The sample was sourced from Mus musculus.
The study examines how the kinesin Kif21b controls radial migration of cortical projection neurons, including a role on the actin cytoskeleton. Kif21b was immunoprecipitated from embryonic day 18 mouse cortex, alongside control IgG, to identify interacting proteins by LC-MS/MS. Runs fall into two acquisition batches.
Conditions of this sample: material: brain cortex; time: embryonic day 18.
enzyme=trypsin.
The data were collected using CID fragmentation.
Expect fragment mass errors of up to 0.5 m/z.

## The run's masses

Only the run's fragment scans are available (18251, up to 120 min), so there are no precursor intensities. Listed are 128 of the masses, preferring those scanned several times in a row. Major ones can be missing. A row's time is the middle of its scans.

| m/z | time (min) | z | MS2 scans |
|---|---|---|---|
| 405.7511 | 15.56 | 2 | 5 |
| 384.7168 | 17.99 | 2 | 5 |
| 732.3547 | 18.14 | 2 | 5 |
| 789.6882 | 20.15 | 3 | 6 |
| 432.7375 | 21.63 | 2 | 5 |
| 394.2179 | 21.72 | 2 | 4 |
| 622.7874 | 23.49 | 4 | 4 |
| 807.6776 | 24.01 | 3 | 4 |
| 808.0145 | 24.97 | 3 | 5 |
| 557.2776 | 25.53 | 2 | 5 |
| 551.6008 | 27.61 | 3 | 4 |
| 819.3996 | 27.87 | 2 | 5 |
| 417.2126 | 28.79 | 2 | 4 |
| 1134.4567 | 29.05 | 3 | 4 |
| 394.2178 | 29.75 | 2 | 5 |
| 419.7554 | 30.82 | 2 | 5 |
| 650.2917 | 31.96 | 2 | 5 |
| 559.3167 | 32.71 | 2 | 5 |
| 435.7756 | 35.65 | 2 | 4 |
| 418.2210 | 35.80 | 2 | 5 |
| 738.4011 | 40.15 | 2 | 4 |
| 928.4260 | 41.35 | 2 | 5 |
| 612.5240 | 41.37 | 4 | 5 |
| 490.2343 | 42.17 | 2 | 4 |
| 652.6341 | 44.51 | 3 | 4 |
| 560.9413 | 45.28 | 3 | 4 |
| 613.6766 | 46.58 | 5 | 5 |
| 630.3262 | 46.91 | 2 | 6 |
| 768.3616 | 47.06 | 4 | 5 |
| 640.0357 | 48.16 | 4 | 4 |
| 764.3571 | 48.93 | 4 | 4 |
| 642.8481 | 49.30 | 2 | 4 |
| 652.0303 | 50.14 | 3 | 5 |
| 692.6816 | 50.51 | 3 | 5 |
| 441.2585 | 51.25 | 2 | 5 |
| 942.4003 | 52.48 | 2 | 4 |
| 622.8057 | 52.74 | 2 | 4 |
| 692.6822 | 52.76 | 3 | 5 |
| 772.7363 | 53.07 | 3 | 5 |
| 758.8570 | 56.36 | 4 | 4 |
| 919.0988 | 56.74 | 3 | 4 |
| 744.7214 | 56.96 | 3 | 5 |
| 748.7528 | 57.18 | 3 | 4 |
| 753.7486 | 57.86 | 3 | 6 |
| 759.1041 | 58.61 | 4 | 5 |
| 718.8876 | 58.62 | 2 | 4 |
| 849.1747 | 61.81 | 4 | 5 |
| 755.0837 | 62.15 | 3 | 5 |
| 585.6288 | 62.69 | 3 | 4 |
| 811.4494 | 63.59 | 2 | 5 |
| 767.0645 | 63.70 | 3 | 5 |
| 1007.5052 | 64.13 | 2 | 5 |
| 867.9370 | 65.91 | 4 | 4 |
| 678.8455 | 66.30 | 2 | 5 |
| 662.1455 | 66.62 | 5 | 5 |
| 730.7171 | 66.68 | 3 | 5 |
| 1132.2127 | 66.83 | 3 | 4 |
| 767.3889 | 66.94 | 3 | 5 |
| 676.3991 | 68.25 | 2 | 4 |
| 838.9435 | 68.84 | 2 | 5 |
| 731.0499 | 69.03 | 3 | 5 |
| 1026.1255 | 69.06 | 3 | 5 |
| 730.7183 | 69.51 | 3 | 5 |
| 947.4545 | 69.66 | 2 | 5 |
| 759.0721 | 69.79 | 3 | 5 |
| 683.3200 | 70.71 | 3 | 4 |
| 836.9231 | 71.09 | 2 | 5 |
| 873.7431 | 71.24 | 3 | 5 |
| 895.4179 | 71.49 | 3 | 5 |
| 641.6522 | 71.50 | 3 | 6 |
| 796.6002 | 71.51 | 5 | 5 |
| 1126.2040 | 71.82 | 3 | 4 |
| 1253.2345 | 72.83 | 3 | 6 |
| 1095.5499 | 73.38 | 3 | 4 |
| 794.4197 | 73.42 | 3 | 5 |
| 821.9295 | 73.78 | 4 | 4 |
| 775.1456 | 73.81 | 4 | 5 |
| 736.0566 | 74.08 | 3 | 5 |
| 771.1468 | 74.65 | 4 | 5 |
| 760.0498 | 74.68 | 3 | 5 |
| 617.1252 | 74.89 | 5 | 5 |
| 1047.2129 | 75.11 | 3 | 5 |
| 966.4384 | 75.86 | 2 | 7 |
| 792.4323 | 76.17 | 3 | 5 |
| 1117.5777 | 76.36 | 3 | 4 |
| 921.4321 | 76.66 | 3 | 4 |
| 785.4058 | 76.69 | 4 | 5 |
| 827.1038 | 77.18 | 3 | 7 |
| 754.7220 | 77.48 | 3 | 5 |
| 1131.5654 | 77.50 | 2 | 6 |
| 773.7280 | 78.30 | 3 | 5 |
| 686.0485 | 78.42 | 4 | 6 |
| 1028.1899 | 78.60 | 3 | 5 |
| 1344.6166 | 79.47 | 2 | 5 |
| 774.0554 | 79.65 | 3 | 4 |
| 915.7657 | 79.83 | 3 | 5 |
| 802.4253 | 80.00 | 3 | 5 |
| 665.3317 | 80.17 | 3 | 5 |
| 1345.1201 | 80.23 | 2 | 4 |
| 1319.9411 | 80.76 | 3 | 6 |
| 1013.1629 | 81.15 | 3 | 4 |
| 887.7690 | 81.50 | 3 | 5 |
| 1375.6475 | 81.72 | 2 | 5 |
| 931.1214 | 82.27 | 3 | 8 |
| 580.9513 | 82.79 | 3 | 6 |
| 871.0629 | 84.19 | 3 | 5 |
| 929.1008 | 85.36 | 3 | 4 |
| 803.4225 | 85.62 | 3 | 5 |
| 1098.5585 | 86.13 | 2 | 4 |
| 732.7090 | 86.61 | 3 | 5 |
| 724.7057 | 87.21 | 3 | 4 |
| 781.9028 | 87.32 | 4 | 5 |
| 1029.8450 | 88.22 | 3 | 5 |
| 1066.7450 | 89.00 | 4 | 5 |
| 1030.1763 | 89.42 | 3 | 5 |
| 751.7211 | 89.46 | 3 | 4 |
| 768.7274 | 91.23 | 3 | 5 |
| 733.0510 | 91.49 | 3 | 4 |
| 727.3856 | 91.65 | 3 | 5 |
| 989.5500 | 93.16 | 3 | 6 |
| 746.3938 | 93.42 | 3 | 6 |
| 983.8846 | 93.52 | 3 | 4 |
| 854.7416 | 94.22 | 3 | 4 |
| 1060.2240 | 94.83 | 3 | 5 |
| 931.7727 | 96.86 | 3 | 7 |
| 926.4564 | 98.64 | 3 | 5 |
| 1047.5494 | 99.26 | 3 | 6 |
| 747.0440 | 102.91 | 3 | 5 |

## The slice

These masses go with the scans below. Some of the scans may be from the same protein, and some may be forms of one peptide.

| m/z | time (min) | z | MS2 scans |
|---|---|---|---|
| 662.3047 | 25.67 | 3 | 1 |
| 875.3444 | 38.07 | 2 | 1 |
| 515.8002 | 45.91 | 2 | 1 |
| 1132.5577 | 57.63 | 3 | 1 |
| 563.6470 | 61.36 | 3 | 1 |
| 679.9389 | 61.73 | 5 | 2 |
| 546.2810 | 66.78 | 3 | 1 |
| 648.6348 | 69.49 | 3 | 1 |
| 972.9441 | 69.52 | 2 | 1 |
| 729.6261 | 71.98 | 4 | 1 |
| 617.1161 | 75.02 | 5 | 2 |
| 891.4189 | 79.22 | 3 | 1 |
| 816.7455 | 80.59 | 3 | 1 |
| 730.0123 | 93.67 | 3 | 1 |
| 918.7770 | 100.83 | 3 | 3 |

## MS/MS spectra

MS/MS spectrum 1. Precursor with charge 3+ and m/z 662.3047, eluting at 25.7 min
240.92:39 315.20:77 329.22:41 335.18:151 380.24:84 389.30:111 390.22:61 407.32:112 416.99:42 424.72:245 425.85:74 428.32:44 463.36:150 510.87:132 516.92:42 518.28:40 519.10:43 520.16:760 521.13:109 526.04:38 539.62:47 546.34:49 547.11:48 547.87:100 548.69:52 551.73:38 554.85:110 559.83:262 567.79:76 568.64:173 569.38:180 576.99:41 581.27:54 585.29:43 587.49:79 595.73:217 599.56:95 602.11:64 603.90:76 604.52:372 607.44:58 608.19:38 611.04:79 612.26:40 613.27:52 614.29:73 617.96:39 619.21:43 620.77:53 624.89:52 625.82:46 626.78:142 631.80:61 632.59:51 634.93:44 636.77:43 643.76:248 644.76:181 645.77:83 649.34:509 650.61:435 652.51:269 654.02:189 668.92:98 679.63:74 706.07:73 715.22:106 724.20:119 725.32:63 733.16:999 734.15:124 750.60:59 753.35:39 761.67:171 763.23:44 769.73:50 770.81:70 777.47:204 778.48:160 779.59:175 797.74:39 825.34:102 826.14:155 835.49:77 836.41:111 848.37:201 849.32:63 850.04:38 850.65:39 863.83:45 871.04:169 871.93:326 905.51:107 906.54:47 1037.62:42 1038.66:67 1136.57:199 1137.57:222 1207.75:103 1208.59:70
Peak identities: b3 at 315.20 | y2 at 335.18 | y6++ at 389.30 | y7++ at 424.72 | b4 at 428.32 | y3 at 463.36 | y4 at 520.16 | y4 iso1 at 521.13 | b11-H2O++ at 559.83 | b12++ at 604.52 | y11++ at 643.76 | y5 at 649.34 | y13++ at 715.22 | b14++ at 733.16 | b15++ at 761.67 | y6 at 777.47 | b16++ at 825.34 | y7 at 848.37 | y7 iso1 at 849.32 | y16++ at 871.04 | b17++ at 905.51 | b10 at 1037.62 | b11 at 1136.57
Shortlist: {"NEAIQAAHDSVAQEGQC(cam)R picked at isotope +1": 0.75, "N(deam)EAIQAAHDSVAQEGQC(cam)R": 0.05, "NEAIQ(deam)AAHDSVAQEGQC(cam)R": 0.05}
From: Ubiquitin carboxyl-terminal hydrolase isozyme L1 (Uchl1, Q9R0P9)

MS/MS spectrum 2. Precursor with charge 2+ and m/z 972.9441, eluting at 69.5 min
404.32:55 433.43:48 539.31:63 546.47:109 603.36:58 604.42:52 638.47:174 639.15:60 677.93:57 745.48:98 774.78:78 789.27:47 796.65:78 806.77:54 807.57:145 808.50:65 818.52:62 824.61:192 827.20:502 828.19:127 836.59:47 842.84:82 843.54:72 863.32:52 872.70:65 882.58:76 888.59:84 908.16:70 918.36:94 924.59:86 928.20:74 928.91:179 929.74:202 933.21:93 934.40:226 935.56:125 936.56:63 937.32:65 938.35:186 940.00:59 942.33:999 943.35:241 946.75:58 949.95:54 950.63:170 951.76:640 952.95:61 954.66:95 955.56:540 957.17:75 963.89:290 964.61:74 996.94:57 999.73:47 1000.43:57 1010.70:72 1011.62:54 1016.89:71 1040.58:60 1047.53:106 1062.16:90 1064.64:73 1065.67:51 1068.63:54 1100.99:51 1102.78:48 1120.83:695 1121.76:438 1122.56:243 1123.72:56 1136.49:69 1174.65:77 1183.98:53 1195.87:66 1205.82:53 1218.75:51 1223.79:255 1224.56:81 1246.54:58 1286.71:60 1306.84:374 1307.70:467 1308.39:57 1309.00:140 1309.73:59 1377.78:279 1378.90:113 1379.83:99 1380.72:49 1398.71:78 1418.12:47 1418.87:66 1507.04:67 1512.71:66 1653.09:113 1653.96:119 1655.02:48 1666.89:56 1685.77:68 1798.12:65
Peak identities: a4 at 539.31 | y5 at 546.47 | b5 at 638.47 | y7 at 774.78 | a6 at 796.65 | b6-NH3 at 807.57 | b6-NH3 iso1 at 808.50 | b6 at 824.61 | y14++ at 827.20 | y8 at 934.40 | y8 iso1 at 935.56 | p-H2O++ at 963.89 | b8 at 1010.70 | b8 iso1 at 1011.62 | y10-H2O at 1102.78 | y10 at 1120.83 | y10 iso1 at 1121.76 | y11 at 1306.84 | y12 at 1377.78 | y12 iso1 at 1378.90 | b11 at 1398.71 | b12 at 1512.71 | y14 at 1653.09 | y14 iso1 at 1653.96 | b14-H2O at 1666.89 | b15 at 1798.12
Shortlist: {"YQFQAWGEC(cam)DLNTALK picked at isotope +1": 0.80, "YQFQAWGEC(cam)DLN(deam)TALK": 0.05}
From: Pleiotrophin (Ptn, P63089)

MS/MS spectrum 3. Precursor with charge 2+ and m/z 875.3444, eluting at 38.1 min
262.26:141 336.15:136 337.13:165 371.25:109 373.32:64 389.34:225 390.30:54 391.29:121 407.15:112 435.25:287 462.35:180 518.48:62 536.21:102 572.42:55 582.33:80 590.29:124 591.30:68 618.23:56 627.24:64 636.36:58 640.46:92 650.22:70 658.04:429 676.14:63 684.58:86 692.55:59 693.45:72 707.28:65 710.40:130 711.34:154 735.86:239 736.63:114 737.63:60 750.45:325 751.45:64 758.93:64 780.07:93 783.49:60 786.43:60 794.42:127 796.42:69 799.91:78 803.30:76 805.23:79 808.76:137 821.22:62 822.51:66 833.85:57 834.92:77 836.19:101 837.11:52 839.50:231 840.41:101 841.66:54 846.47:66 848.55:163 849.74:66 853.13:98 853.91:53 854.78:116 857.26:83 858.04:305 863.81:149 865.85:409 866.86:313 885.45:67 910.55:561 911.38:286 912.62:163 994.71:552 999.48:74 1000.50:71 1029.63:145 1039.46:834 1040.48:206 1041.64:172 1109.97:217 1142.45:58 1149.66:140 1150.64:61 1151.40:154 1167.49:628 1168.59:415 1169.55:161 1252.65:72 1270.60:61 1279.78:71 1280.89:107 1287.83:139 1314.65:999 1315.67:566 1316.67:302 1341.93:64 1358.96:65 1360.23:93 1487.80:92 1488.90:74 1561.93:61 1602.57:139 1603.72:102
Peak identities: y2 at 262.26 | b3 at 336.15 | y3-H2O at 373.32 | y3 at 391.29 | b4 at 435.25 | y4 at 462.35 | y5-H2O at 572.42 | b5 at 582.33 | y5 at 590.29 | y10++ at 658.04 | b6-H2O at 692.55 | b6-NH3 at 693.45 | b6 at 710.40 | y12++ at 735.86 | y6 at 750.45 | y6 iso1 at 751.45 | b7-NH3 at 822.51 | b7 at 839.50 | b7 iso1 at 840.41 | p-H2O++ at 865.85 | y7 at 910.55 | y7 iso1 at 911.38 | b8 at 999.48 | y8 at 1039.46 | y8 iso1 at 1040.48 | b9-NH3 at 1142.45 | y9 at 1167.49 | y9 iso1 at 1168.59 | b10-NH3 at 1270.60 | y10 at 1314.65 | y10 iso1 at 1315.67 | b12 at 1487.80 | b12 iso1 at 1488.90 | b13 at 1602.57 | b13 iso1 at 1603.72
Shortlist: {"YN(deam)GVFQEC(cam)C(cam)QAEDK picked at isotope +1": 0.90}
From: Albumin (ALB, P02769, Bos taurus), a common contaminant

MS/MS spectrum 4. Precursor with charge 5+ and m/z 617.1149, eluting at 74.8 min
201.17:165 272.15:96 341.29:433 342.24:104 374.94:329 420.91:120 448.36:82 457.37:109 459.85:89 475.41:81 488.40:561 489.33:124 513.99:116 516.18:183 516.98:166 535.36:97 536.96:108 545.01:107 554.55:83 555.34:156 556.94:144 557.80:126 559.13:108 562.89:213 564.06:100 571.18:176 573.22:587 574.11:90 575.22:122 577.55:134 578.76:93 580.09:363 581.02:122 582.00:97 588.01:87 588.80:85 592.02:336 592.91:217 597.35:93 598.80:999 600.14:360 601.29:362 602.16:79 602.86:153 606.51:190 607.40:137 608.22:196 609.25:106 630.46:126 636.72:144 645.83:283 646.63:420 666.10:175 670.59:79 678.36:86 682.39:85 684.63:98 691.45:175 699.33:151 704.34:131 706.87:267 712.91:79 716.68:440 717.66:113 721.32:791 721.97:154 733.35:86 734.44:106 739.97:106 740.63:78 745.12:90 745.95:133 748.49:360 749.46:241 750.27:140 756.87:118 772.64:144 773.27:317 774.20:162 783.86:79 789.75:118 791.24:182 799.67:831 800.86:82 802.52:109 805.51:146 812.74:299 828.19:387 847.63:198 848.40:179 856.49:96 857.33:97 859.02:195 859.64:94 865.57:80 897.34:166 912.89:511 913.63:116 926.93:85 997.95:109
Peak identities: b2 at 201.17 | b3 at 272.15 | y3 at 341.29 | y6++ at 374.94 | y4 at 488.40 | y4 iso1 at 489.33 | y5 at 601.29 | y5 iso1 at 602.16 | b7-H2O at 699.33 | y6 at 748.49 | y15++ at 799.67 | y7 at 847.63 | b17++ at 912.89
Shortlist: {"TVAPSTC(cam)SKPTC(cam)PPPELLGGPSVFIFPPK": 0.99}

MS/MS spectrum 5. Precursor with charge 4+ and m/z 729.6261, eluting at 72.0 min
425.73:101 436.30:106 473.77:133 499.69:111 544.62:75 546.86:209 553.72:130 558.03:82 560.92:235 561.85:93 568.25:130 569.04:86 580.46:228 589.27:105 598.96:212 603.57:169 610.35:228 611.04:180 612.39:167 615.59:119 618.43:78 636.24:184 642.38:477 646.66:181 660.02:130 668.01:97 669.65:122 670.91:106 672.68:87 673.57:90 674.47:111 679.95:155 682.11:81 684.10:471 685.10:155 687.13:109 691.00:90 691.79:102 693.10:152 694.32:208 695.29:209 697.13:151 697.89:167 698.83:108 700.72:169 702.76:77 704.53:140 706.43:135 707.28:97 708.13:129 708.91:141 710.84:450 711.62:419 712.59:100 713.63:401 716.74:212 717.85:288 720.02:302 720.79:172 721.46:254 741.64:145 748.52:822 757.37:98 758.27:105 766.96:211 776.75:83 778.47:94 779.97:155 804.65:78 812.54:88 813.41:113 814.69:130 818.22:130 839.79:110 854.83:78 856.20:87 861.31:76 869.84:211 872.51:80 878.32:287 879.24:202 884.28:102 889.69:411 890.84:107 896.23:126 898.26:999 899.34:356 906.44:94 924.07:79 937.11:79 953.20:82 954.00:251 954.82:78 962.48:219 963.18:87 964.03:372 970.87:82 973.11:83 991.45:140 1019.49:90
Peak identities: y17+++ at 642.38 | b13++ at 710.84 | y13++ at 748.52 | b8 at 878.32 | b8 iso1 at 879.24 | y16++ at 898.26 | b25+++ at 924.07 | b17++ at 962.48 | b9 at 991.45 | y18++ at 1019.49
Shortlist: {"LGEHNIN(deam)VLEGNEQFIDAAN(deam)IIKHPK": 0.20, "LGEHN(deam)INVLEGNEQFIDAAN(deam)IIKHPK": 0.20, "LGEHN(deam)INVLEGNEQFIDAANIIKHPK picked at isotope +1": 0.15, "LGEHNIN(deam)VLEGNEQ(deam)FIDAANIIKHPK": 0.10}
From: trypsin (Try10, Q792Z1), if the peptide is right

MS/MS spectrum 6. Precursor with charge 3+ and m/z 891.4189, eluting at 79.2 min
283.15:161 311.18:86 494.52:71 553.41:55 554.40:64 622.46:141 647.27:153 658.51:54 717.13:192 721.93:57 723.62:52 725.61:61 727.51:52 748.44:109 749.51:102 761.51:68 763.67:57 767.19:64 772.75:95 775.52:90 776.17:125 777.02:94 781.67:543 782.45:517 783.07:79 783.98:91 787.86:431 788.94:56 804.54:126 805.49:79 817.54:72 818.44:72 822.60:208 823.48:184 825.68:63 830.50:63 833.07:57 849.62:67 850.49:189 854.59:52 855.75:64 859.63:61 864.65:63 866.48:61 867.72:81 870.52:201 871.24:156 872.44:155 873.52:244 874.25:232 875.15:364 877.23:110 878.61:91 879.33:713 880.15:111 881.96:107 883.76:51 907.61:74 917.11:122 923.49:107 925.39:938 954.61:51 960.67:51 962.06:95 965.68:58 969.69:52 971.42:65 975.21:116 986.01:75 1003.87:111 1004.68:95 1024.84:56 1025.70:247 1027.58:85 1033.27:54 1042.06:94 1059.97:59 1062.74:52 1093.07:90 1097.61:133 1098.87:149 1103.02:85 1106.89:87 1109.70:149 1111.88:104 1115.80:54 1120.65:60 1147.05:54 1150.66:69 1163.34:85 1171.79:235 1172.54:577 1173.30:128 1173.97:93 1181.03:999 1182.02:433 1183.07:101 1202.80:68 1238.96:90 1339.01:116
Peak identities: b5 at 647.27 | y7-NH3 at 866.48 | b7 at 874.25 | y9 at 1109.70
Shortlist: {"MMSHC(cam)NLWDNHHPETPQRILR": 0.25}

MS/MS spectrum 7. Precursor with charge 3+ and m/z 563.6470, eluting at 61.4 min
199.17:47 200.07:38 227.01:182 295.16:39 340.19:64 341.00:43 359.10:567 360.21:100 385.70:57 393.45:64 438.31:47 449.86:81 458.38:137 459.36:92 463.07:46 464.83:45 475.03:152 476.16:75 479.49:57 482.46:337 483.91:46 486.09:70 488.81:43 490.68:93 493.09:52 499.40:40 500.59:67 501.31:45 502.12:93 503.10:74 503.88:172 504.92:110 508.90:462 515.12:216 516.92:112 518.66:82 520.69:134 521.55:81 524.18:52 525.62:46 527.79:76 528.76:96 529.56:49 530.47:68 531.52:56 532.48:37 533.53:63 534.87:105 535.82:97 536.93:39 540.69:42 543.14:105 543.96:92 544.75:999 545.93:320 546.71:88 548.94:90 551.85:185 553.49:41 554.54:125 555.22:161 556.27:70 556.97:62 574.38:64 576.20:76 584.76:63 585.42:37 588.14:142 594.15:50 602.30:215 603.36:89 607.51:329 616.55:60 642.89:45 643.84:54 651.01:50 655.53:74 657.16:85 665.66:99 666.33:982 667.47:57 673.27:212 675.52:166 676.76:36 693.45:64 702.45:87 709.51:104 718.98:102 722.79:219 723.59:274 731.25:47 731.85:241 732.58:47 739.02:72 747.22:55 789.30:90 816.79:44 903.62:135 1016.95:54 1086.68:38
Peak identities: a2 at 199.17 | b2 at 227.01 | b4 at 475.03 | b9++ at 508.90 | y11++ at 607.51 | b12++ at 665.66 | y6 at 673.27 | y13++ at 731.85
Shortlist: {"ILTFDQ(deam)LALESPKGR": 0.50}
From: Large ribosomal subunit protein eL18 (Rpl18, P35980), if the peptide is right

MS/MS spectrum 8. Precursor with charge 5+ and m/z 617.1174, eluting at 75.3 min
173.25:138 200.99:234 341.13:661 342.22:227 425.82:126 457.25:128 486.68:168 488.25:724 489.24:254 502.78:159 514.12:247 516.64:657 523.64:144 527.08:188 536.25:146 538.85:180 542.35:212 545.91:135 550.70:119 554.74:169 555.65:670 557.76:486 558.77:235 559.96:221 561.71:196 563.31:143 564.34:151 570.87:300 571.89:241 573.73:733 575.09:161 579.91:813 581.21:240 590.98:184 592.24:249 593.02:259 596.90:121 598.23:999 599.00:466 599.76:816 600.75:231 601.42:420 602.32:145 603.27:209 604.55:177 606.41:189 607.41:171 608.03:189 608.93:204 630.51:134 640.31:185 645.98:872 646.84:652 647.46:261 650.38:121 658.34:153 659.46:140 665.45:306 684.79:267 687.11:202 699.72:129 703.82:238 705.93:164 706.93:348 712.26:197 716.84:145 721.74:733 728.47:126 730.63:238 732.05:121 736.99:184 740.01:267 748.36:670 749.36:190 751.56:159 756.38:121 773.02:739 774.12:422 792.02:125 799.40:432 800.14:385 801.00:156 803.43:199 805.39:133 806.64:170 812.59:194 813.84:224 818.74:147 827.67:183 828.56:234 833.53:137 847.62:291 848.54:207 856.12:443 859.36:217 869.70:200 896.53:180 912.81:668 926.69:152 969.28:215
Same precursor as scan 4. The peaks in common include scan 4's b2, b17++, y3, y4, y5, y6 and y15++.
Peak identities: b2 at 200.99 | y3 at 341.13 | y4 at 488.25 | y4 iso1 at 489.24 | y5 at 601.42 | y5 iso1 at 602.32 | b12++ at 645.98 | y6 at 748.36 | y6 iso1 at 749.36 | y15++ at 799.40 | b16++ at 856.12 | y17++ at 896.53 | b17++ at 912.81 | b18++ at 969.28
Shortlist: {"TVAPSTC(cam)SKPTC(cam)PPPELLGGPSVFIFPPK": 0.99}

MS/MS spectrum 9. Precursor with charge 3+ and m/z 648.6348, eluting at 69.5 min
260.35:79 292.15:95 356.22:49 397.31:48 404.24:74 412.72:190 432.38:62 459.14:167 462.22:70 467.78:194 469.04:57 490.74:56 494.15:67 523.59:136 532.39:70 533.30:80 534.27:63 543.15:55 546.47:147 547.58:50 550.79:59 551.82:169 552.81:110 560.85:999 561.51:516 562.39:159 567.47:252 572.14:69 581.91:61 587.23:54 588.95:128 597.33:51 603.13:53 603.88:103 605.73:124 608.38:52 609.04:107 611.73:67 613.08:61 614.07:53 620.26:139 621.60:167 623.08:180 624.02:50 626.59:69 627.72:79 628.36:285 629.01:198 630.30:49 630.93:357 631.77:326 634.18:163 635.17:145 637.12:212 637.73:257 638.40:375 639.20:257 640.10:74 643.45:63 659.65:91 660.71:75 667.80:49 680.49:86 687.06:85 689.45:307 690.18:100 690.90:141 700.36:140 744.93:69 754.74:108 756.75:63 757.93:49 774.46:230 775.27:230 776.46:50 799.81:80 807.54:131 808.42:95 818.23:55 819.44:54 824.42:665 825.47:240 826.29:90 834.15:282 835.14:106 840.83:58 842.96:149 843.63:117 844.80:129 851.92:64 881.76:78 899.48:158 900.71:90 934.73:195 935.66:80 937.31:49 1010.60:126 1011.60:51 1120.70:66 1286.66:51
Peak identities: y2 at 260.35 | b2 at 292.15 | y4 at 432.38 | y8++ at 467.78 | y9++ at 532.39 | y5 at 546.47 | y5 iso1 at 547.58 | y10++ at 560.85 | b4 at 567.47 | b5 at 638.40 | y6 at 659.65 | y12++ at 689.45 | b11-H2O++ at 690.90 | y7 at 774.46 | b13++ or b6-NH3 at 807.54 | b6 at 824.42 | b6 iso1 at 825.47 | b14-H2O++ at 834.15 | b14++ at 842.96 | b15++ at 899.48 | y8 at 934.73 | y8 iso1 at 935.66 | b8 at 1010.60 | b8 iso1 at 1011.60 | y10 at 1120.70
Shortlist: {"YQFQAWGEC(cam)DLNTALK": 0.99}
From: Pleiotrophin (Ptn, P63089)

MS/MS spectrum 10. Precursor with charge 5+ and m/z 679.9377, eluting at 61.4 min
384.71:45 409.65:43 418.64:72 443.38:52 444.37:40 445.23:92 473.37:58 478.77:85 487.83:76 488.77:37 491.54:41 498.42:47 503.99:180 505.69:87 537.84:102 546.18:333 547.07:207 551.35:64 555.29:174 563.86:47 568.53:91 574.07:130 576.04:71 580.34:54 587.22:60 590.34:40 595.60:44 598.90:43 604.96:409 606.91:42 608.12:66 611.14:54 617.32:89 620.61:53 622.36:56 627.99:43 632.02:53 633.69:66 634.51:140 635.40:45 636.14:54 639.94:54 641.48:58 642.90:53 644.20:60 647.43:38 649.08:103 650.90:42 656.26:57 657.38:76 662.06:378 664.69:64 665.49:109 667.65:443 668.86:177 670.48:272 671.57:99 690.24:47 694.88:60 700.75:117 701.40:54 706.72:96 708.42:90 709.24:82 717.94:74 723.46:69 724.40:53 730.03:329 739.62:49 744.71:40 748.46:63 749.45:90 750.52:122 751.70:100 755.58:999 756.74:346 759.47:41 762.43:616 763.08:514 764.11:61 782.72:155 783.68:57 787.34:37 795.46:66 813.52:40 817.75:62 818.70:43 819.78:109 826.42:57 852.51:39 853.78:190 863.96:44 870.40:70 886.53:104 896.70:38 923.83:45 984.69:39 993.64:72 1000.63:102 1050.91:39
Peak identities: y4-H2O or a5 at 445.23 | b5 at 473.37 | y17+++ or b12++ at 604.96 | y19+++ at 667.65 | b7 at 723.46 | y21+++ at 730.03 | y22+++ at 763.08
Shortlist: {"QSSGLYSLSSVVSVTSSSQPVTC(cam)N(deam)VAHPATNTK picked at isotope +1": 0.50, "QSSGLYSLSSVVSVTSSSQ(deam)PVTC(cam)N(deam)VAHPATNTK": 0.15, "QSSGLYSLSSVVSVTSSSQPVTC(cam)NVAHPATN(deam)TK picked at isotope +1": 0.15}

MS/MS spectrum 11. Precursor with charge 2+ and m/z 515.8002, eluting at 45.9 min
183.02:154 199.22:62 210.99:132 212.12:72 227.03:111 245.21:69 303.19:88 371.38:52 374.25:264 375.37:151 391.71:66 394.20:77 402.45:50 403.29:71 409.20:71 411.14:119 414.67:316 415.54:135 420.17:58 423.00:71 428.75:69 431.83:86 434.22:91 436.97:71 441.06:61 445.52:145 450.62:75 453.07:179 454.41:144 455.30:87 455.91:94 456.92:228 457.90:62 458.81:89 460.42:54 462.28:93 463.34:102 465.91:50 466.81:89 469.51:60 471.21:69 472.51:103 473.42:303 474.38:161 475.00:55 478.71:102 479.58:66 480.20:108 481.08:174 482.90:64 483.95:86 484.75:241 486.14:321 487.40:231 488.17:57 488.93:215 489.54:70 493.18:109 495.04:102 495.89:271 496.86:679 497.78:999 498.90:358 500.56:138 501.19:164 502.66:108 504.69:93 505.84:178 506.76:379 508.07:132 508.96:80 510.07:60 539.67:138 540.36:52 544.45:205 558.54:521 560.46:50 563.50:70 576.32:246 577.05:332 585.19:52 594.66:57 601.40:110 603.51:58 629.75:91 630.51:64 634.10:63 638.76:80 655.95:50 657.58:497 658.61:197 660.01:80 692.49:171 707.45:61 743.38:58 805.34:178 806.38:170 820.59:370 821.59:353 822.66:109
Peak identities: b2 or y2 at 303.19 | b3 or y3 at 374.25 | y4 at 473.42 | b4 at 487.40 | p-H2O++ at 506.76 | b5-H2O at 540.36 | y5 at 544.45 | b5 at 558.54 | y6 at 657.58 | y6 iso1 at 658.61
Shortlist: {"(ac)-M(ox)LALAVAQR": 0.90}
From: Interleukin-20 receptor subunit beta (Il20rb, A0A142K3A7)

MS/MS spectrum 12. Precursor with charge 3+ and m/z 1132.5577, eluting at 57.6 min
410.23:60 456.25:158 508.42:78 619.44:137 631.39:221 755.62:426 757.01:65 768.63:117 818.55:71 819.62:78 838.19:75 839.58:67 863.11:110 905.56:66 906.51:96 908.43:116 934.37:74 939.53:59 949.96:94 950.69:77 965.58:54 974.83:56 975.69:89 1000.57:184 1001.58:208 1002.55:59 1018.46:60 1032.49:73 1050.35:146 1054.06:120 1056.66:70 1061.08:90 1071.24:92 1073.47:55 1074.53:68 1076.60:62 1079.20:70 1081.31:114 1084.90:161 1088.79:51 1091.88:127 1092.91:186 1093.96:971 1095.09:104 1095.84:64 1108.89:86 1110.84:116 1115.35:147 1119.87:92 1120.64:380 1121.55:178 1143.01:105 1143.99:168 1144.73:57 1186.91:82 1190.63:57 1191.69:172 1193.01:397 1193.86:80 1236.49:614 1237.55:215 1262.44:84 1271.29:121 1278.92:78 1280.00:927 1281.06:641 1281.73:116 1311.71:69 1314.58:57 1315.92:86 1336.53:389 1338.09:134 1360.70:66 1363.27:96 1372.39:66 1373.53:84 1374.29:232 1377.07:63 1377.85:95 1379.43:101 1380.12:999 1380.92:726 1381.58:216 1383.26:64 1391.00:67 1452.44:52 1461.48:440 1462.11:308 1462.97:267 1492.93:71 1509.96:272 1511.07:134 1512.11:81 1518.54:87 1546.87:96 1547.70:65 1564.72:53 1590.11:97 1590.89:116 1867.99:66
Peak identities: b5-NH3 at 456.25 | y6 at 631.39 | y7 at 768.63 | b8-H2O at 818.55 | y8 at 839.58 | b9-H2O at 905.56 | b9-NH3 at 906.51 | y18++ at 950.69 | y20++ at 1050.35 | b22++ at 1091.88 | y21++ at 1093.96 | y22++ at 1143.99 | b12-H2O at 1190.63 | y23++ at 1193.01 | y24++ at 1236.49 | y25-H2O++ at 1271.29 | y25++ at 1280.00 | y12 at 1314.58 | y26++ at 1336.53 | y27++ at 1380.12 | y28++ at 1461.48 | y29++ at 1518.54 | y30++ at 1546.87 | b16-H2O at 1564.72 | y31++ at 1590.11 | b19-NH3 at 1867.99
Shortlist: {"QSSGLYSLSSVVSVTSSSQPVTC(cam)N(deam)VAHPATNTK picked at isotope +1": 0.80, "Q(deam)SSGLYSLSSVVSVTSSSQPVTC(cam)N(deam)VAHPATNTK": 0.10}

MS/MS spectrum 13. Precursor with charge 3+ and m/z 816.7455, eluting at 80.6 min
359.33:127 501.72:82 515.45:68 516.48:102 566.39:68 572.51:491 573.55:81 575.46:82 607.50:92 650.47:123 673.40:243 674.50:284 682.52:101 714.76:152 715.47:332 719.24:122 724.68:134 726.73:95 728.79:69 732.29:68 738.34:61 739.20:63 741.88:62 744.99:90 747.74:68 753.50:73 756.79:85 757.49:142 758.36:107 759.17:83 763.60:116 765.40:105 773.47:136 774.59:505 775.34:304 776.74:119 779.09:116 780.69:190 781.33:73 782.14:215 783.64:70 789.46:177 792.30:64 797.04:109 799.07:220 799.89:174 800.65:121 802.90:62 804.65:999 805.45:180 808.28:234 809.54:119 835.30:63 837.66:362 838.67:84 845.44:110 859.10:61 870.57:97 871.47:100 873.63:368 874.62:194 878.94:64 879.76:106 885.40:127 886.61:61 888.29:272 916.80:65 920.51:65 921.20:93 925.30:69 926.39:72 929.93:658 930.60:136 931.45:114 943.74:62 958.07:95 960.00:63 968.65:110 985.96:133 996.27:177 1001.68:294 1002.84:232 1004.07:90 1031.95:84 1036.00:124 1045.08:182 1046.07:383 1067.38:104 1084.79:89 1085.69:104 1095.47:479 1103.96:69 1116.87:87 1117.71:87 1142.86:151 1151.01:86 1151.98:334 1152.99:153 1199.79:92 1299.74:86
Peak identities: y3 at 359.33 | y5 at 515.45 | y11-H2O++ at 566.39 | y6 at 572.51 | y6 iso1 at 573.55 | y11++ at 575.46 | b11++ at 650.47 | y7 at 673.40 | y8 at 774.59 | y9 at 873.63 | y9 iso1 at 874.62 | b7 at 885.40 | b16-H2O++ at 929.93 | b18++ at 996.27 | y18++ at 1001.68 | b20++ at 1095.47 | b21++ at 1151.98 | b11 at 1299.74
Shortlist: {"VVTFC(cam)DYAQNTFQ(deam)VTTGGVVLK": 0.35, "VVTFC(cam)DYAQNTFQVTTGGVVLK picked at isotope +1": 0.25, "VVTFC(cam)DYAQ(deam)NTFQVTTGGVVLK": 0.20, "VVTFC(cam)DYAQN(deam)TFQVTTGGVVLK": 0.10}
From: Complement C1q subcomponent subunit B (C1qb, P14106)

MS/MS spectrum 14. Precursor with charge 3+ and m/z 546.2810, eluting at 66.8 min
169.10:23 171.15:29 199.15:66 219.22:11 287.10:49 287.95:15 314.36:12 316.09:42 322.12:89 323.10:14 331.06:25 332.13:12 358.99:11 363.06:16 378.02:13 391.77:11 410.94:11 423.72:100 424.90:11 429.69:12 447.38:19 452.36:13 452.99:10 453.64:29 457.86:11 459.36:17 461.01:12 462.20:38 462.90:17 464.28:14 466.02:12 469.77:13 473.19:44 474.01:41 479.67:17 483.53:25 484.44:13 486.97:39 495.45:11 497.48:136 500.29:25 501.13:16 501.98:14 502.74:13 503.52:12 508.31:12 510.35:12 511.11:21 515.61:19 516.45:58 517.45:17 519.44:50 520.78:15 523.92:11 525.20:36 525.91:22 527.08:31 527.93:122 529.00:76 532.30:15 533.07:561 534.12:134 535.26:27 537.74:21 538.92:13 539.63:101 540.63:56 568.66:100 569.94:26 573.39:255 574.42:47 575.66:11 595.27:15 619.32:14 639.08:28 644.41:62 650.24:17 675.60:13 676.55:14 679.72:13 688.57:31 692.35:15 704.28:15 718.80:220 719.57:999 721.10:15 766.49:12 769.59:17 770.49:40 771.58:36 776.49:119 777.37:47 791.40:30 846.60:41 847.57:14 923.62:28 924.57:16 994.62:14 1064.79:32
Peak identities: nothing assigned
Shortlist: no confident match

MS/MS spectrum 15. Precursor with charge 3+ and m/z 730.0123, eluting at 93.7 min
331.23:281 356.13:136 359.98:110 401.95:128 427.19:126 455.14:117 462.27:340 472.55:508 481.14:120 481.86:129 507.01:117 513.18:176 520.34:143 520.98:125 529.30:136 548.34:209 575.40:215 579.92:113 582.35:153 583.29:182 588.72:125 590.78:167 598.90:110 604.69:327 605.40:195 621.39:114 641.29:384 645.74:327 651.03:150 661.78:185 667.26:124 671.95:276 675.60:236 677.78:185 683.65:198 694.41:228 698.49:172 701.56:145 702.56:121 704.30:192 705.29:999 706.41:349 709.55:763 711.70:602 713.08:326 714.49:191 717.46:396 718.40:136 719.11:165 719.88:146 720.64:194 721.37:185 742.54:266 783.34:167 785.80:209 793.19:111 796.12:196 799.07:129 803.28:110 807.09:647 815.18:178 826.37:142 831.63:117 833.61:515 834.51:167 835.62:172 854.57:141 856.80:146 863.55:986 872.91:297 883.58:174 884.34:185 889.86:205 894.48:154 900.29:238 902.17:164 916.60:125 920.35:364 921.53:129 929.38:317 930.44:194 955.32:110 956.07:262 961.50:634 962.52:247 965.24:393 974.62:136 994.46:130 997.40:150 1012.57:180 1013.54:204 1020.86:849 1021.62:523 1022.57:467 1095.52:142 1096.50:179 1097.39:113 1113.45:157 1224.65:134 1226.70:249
Peak identities: y3 at 331.23 | b4-H2O at 427.19 | y4 at 462.27 | y5 at 575.40 | b11++ at 677.78 | y6 at 704.30 | b12++ at 742.54 | b13++ at 807.09 | y7 at 833.61 | y7 iso1 at 834.51 | b14++ at 863.55 | b15++ at 929.38 | y8 at 961.50 | y8 iso1 at 962.52 | b17++ at 1020.86 | b9 at 1113.45
Shortlist: {"SDLEM(ox)QYETLQEELMALK picked at isotope +1": 0.80, "SDLEM(ox)QYETLQ(deam)EELMALK": 0.05}
From: Keratin, type I cytoskeletal 9 (KRT9, P35527, Homo sapiens) (or a close relative), a common contaminant

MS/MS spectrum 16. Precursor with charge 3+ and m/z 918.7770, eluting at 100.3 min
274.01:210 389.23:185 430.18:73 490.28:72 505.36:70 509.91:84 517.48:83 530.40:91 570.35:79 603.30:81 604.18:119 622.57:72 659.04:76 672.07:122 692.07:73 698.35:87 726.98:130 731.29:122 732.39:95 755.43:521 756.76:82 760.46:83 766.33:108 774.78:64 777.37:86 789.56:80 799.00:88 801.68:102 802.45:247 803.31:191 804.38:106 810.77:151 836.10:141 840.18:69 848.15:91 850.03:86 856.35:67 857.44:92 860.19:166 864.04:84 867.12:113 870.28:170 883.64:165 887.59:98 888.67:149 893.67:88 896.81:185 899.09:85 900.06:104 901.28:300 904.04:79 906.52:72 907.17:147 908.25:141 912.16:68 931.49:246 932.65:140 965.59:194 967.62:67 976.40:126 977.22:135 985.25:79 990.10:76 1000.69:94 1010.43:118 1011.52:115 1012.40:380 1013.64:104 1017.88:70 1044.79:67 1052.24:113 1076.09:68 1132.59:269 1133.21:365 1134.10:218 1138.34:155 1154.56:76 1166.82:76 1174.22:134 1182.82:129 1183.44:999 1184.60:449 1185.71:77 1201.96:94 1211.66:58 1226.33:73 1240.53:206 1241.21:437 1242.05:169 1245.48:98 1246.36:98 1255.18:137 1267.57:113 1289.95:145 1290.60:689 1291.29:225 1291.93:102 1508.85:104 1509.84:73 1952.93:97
Peak identities: y3 at 389.23 | y4 at 490.28 | y5 at 603.30 | b5-H2O at 604.18 | y6 at 731.29 | b12++ at 755.43 | b13++ at 799.00 | y7 at 802.45 | b14++ at 856.35 | y15-H2O++ at 864.04 | y8 at 931.49 | y8 iso1 at 932.65 | b16++ at 977.22 | b8 at 1010.43 | b17++ at 1012.40 | b19++ at 1133.21 | b20++ at 1183.44 | b21++ at 1241.21 | b10 at 1267.57 | b22++ at 1290.60 | b16 at 1952.93
Shortlist: {"YC(cam)GQLQM(ox)IQEQ(deam)ISNLEAQITDVR": 0.45, "YC(cam)GQLQM(ox)IQEQISNLEAQITDVR picked at isotope +1": 0.30, "YC(cam)GQLQM(ox)IQEQISN(deam)LEAQITDVR": 0.10}
From: Keratin, type I cytoskeletal 9 (KRT9, P35527, Homo sapiens) (or a close relative), a common contaminant, if the peptide is right

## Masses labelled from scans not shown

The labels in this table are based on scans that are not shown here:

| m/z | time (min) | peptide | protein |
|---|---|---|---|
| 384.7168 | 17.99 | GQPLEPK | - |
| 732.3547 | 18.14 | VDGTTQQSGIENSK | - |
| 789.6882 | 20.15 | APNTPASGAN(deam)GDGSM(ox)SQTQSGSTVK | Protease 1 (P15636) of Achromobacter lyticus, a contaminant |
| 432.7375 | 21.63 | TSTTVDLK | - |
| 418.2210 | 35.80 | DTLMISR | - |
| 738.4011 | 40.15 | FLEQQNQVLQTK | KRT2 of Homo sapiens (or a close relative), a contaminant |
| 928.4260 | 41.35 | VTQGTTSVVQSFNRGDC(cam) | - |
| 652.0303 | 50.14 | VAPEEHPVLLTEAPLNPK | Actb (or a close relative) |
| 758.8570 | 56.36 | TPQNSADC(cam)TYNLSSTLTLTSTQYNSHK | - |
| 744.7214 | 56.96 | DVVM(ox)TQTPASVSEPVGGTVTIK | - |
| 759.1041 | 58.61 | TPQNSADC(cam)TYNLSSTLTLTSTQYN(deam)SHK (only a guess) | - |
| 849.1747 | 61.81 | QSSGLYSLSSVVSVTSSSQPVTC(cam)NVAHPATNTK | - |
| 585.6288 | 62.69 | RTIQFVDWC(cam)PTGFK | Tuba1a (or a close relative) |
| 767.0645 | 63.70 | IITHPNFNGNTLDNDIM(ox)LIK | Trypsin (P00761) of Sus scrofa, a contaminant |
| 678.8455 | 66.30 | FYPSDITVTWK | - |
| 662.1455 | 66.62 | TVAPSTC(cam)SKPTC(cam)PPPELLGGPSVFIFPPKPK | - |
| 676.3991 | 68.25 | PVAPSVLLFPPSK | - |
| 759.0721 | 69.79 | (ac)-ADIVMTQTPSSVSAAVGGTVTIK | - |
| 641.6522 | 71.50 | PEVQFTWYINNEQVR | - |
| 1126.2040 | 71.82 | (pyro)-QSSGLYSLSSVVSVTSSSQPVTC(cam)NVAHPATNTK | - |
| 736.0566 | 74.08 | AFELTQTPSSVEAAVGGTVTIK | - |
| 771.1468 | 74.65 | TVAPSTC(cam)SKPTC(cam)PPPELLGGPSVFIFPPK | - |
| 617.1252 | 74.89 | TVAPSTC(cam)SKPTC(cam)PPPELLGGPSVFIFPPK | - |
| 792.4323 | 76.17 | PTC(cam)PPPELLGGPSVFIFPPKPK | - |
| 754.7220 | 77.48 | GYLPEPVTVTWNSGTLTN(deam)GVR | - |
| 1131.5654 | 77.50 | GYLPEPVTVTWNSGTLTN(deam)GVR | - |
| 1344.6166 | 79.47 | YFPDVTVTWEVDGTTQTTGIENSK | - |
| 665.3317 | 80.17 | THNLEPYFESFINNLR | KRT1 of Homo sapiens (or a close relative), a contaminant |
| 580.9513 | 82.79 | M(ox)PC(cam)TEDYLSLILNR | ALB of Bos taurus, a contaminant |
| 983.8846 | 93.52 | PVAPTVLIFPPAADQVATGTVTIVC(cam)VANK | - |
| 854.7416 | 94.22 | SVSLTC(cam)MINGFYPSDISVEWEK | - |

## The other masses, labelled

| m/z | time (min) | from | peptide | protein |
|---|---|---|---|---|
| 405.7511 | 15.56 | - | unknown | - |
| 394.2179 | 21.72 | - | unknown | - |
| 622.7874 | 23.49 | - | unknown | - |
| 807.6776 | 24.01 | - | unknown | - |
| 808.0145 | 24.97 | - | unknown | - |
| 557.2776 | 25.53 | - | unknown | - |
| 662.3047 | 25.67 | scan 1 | NEAIQAAHDSVAQEGQC(cam)R picked at isotope +1 (modification uncertain) | Uchl1 |
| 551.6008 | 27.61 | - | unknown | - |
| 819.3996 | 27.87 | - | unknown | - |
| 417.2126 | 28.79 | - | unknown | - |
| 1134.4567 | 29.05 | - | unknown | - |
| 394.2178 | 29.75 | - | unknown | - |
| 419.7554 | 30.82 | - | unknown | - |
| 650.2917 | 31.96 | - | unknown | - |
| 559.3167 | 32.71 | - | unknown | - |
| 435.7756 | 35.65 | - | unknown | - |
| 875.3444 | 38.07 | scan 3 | YN(deam)GVFQEC(cam)C(cam)QAEDK picked at isotope +1 | ALB of Bos taurus, a contaminant |
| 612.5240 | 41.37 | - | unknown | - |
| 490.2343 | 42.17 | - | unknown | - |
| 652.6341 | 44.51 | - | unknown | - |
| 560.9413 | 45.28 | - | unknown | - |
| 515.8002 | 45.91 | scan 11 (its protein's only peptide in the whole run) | (ac)-M(ox)LALAVAQR | Il20rb (rests on one peptide) |
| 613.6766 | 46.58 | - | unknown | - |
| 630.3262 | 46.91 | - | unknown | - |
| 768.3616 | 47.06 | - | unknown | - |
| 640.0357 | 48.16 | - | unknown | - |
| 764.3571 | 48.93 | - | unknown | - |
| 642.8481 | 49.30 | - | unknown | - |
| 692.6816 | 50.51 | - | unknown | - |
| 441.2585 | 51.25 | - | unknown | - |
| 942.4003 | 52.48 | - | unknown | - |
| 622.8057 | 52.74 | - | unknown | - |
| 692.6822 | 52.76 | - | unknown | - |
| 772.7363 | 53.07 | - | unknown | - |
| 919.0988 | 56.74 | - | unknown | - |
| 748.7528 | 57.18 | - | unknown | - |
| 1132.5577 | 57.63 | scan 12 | QSSGLYSLSSVVSVTSSSQPVTC(cam)N(deam)VAHPATNTK picked at isotope +1 (uncertain) | - |
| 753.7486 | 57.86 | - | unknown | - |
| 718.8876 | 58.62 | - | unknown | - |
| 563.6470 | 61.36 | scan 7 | ILTFDQ(deam)LALESPKGR (only a guess) | Rpl18, if the peptide is right |
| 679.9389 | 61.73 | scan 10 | QSSGLYSLSSVVSVTSSSQPVTC(cam)N(deam)VAHPATNTK picked at isotope +1 (only a guess) | - |
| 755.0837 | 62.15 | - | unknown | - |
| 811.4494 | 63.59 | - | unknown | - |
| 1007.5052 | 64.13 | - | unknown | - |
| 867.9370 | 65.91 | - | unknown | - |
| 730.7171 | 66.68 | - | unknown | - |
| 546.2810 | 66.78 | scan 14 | unknown | - |
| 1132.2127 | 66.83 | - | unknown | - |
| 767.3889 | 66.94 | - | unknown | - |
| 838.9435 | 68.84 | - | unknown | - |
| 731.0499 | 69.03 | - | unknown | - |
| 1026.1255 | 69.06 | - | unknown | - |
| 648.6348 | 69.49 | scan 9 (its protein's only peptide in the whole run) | YQFQAWGEC(cam)DLNTALK | Ptn (rests on one peptide) |
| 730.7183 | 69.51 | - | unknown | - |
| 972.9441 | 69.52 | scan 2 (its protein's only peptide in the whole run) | YQFQAWGEC(cam)DLNTALK picked at isotope +1 (modification uncertain) | Ptn (rests on one peptide) |
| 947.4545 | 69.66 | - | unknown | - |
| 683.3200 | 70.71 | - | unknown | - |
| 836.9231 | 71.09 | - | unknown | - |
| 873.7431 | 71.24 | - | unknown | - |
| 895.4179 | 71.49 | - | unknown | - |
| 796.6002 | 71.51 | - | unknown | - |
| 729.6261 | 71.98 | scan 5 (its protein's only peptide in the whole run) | LGEHNIN(deam)VLEGNEQFIDAAN(deam)IIKHPK (only a guess) | Try10, if the peptide is right (rests on one peptide) |
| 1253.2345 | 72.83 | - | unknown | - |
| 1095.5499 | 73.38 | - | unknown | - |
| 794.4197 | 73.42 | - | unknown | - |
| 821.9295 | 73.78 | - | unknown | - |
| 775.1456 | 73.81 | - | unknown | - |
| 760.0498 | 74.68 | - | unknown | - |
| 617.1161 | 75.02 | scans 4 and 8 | TVAPSTC(cam)SKPTC(cam)PPPELLGGPSVFIFPPK | - |
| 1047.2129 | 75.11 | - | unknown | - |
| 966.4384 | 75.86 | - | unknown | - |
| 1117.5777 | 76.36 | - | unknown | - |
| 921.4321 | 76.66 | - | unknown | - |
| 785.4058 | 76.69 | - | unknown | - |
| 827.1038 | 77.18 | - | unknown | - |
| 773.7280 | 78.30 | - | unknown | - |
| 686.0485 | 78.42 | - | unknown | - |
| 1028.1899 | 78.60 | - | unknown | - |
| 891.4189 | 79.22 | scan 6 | MMSHC(cam)NLWDNHHPETPQRILR (only a guess) | - |
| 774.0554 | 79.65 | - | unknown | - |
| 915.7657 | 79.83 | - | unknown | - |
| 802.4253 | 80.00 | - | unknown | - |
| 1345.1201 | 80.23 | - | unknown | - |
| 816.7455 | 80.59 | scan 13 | VVTFC(cam)DYAQNTFQ(deam)VTTGGVVLK (modification uncertain) | C1qb |
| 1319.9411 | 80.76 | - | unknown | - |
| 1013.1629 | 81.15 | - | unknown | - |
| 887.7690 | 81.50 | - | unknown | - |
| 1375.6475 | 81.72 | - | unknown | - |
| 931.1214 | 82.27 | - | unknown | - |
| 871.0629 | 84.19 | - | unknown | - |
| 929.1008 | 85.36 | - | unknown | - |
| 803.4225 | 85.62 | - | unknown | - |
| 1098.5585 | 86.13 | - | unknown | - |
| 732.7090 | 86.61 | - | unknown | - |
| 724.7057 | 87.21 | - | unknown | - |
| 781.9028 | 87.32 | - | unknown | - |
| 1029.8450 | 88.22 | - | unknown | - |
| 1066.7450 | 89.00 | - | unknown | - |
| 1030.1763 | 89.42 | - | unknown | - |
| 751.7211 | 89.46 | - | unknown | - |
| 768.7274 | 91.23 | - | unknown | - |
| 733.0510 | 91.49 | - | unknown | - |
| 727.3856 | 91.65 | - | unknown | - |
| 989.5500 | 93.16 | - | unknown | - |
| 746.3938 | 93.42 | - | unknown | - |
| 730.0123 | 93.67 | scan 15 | SDLEM(ox)QYETLQEELMALK picked at isotope +1 (uncertain) | KRT9 of Homo sapiens (or a close relative), a contaminant |
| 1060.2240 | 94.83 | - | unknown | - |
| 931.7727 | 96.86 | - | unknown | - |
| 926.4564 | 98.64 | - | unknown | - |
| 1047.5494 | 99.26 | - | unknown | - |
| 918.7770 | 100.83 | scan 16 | YC(cam)GQLQM(ox)IQEQ(deam)ISNLEAQITDVR (only a guess) | KRT9 of Homo sapiens (or a close relative), a contaminant, if the peptide is right |
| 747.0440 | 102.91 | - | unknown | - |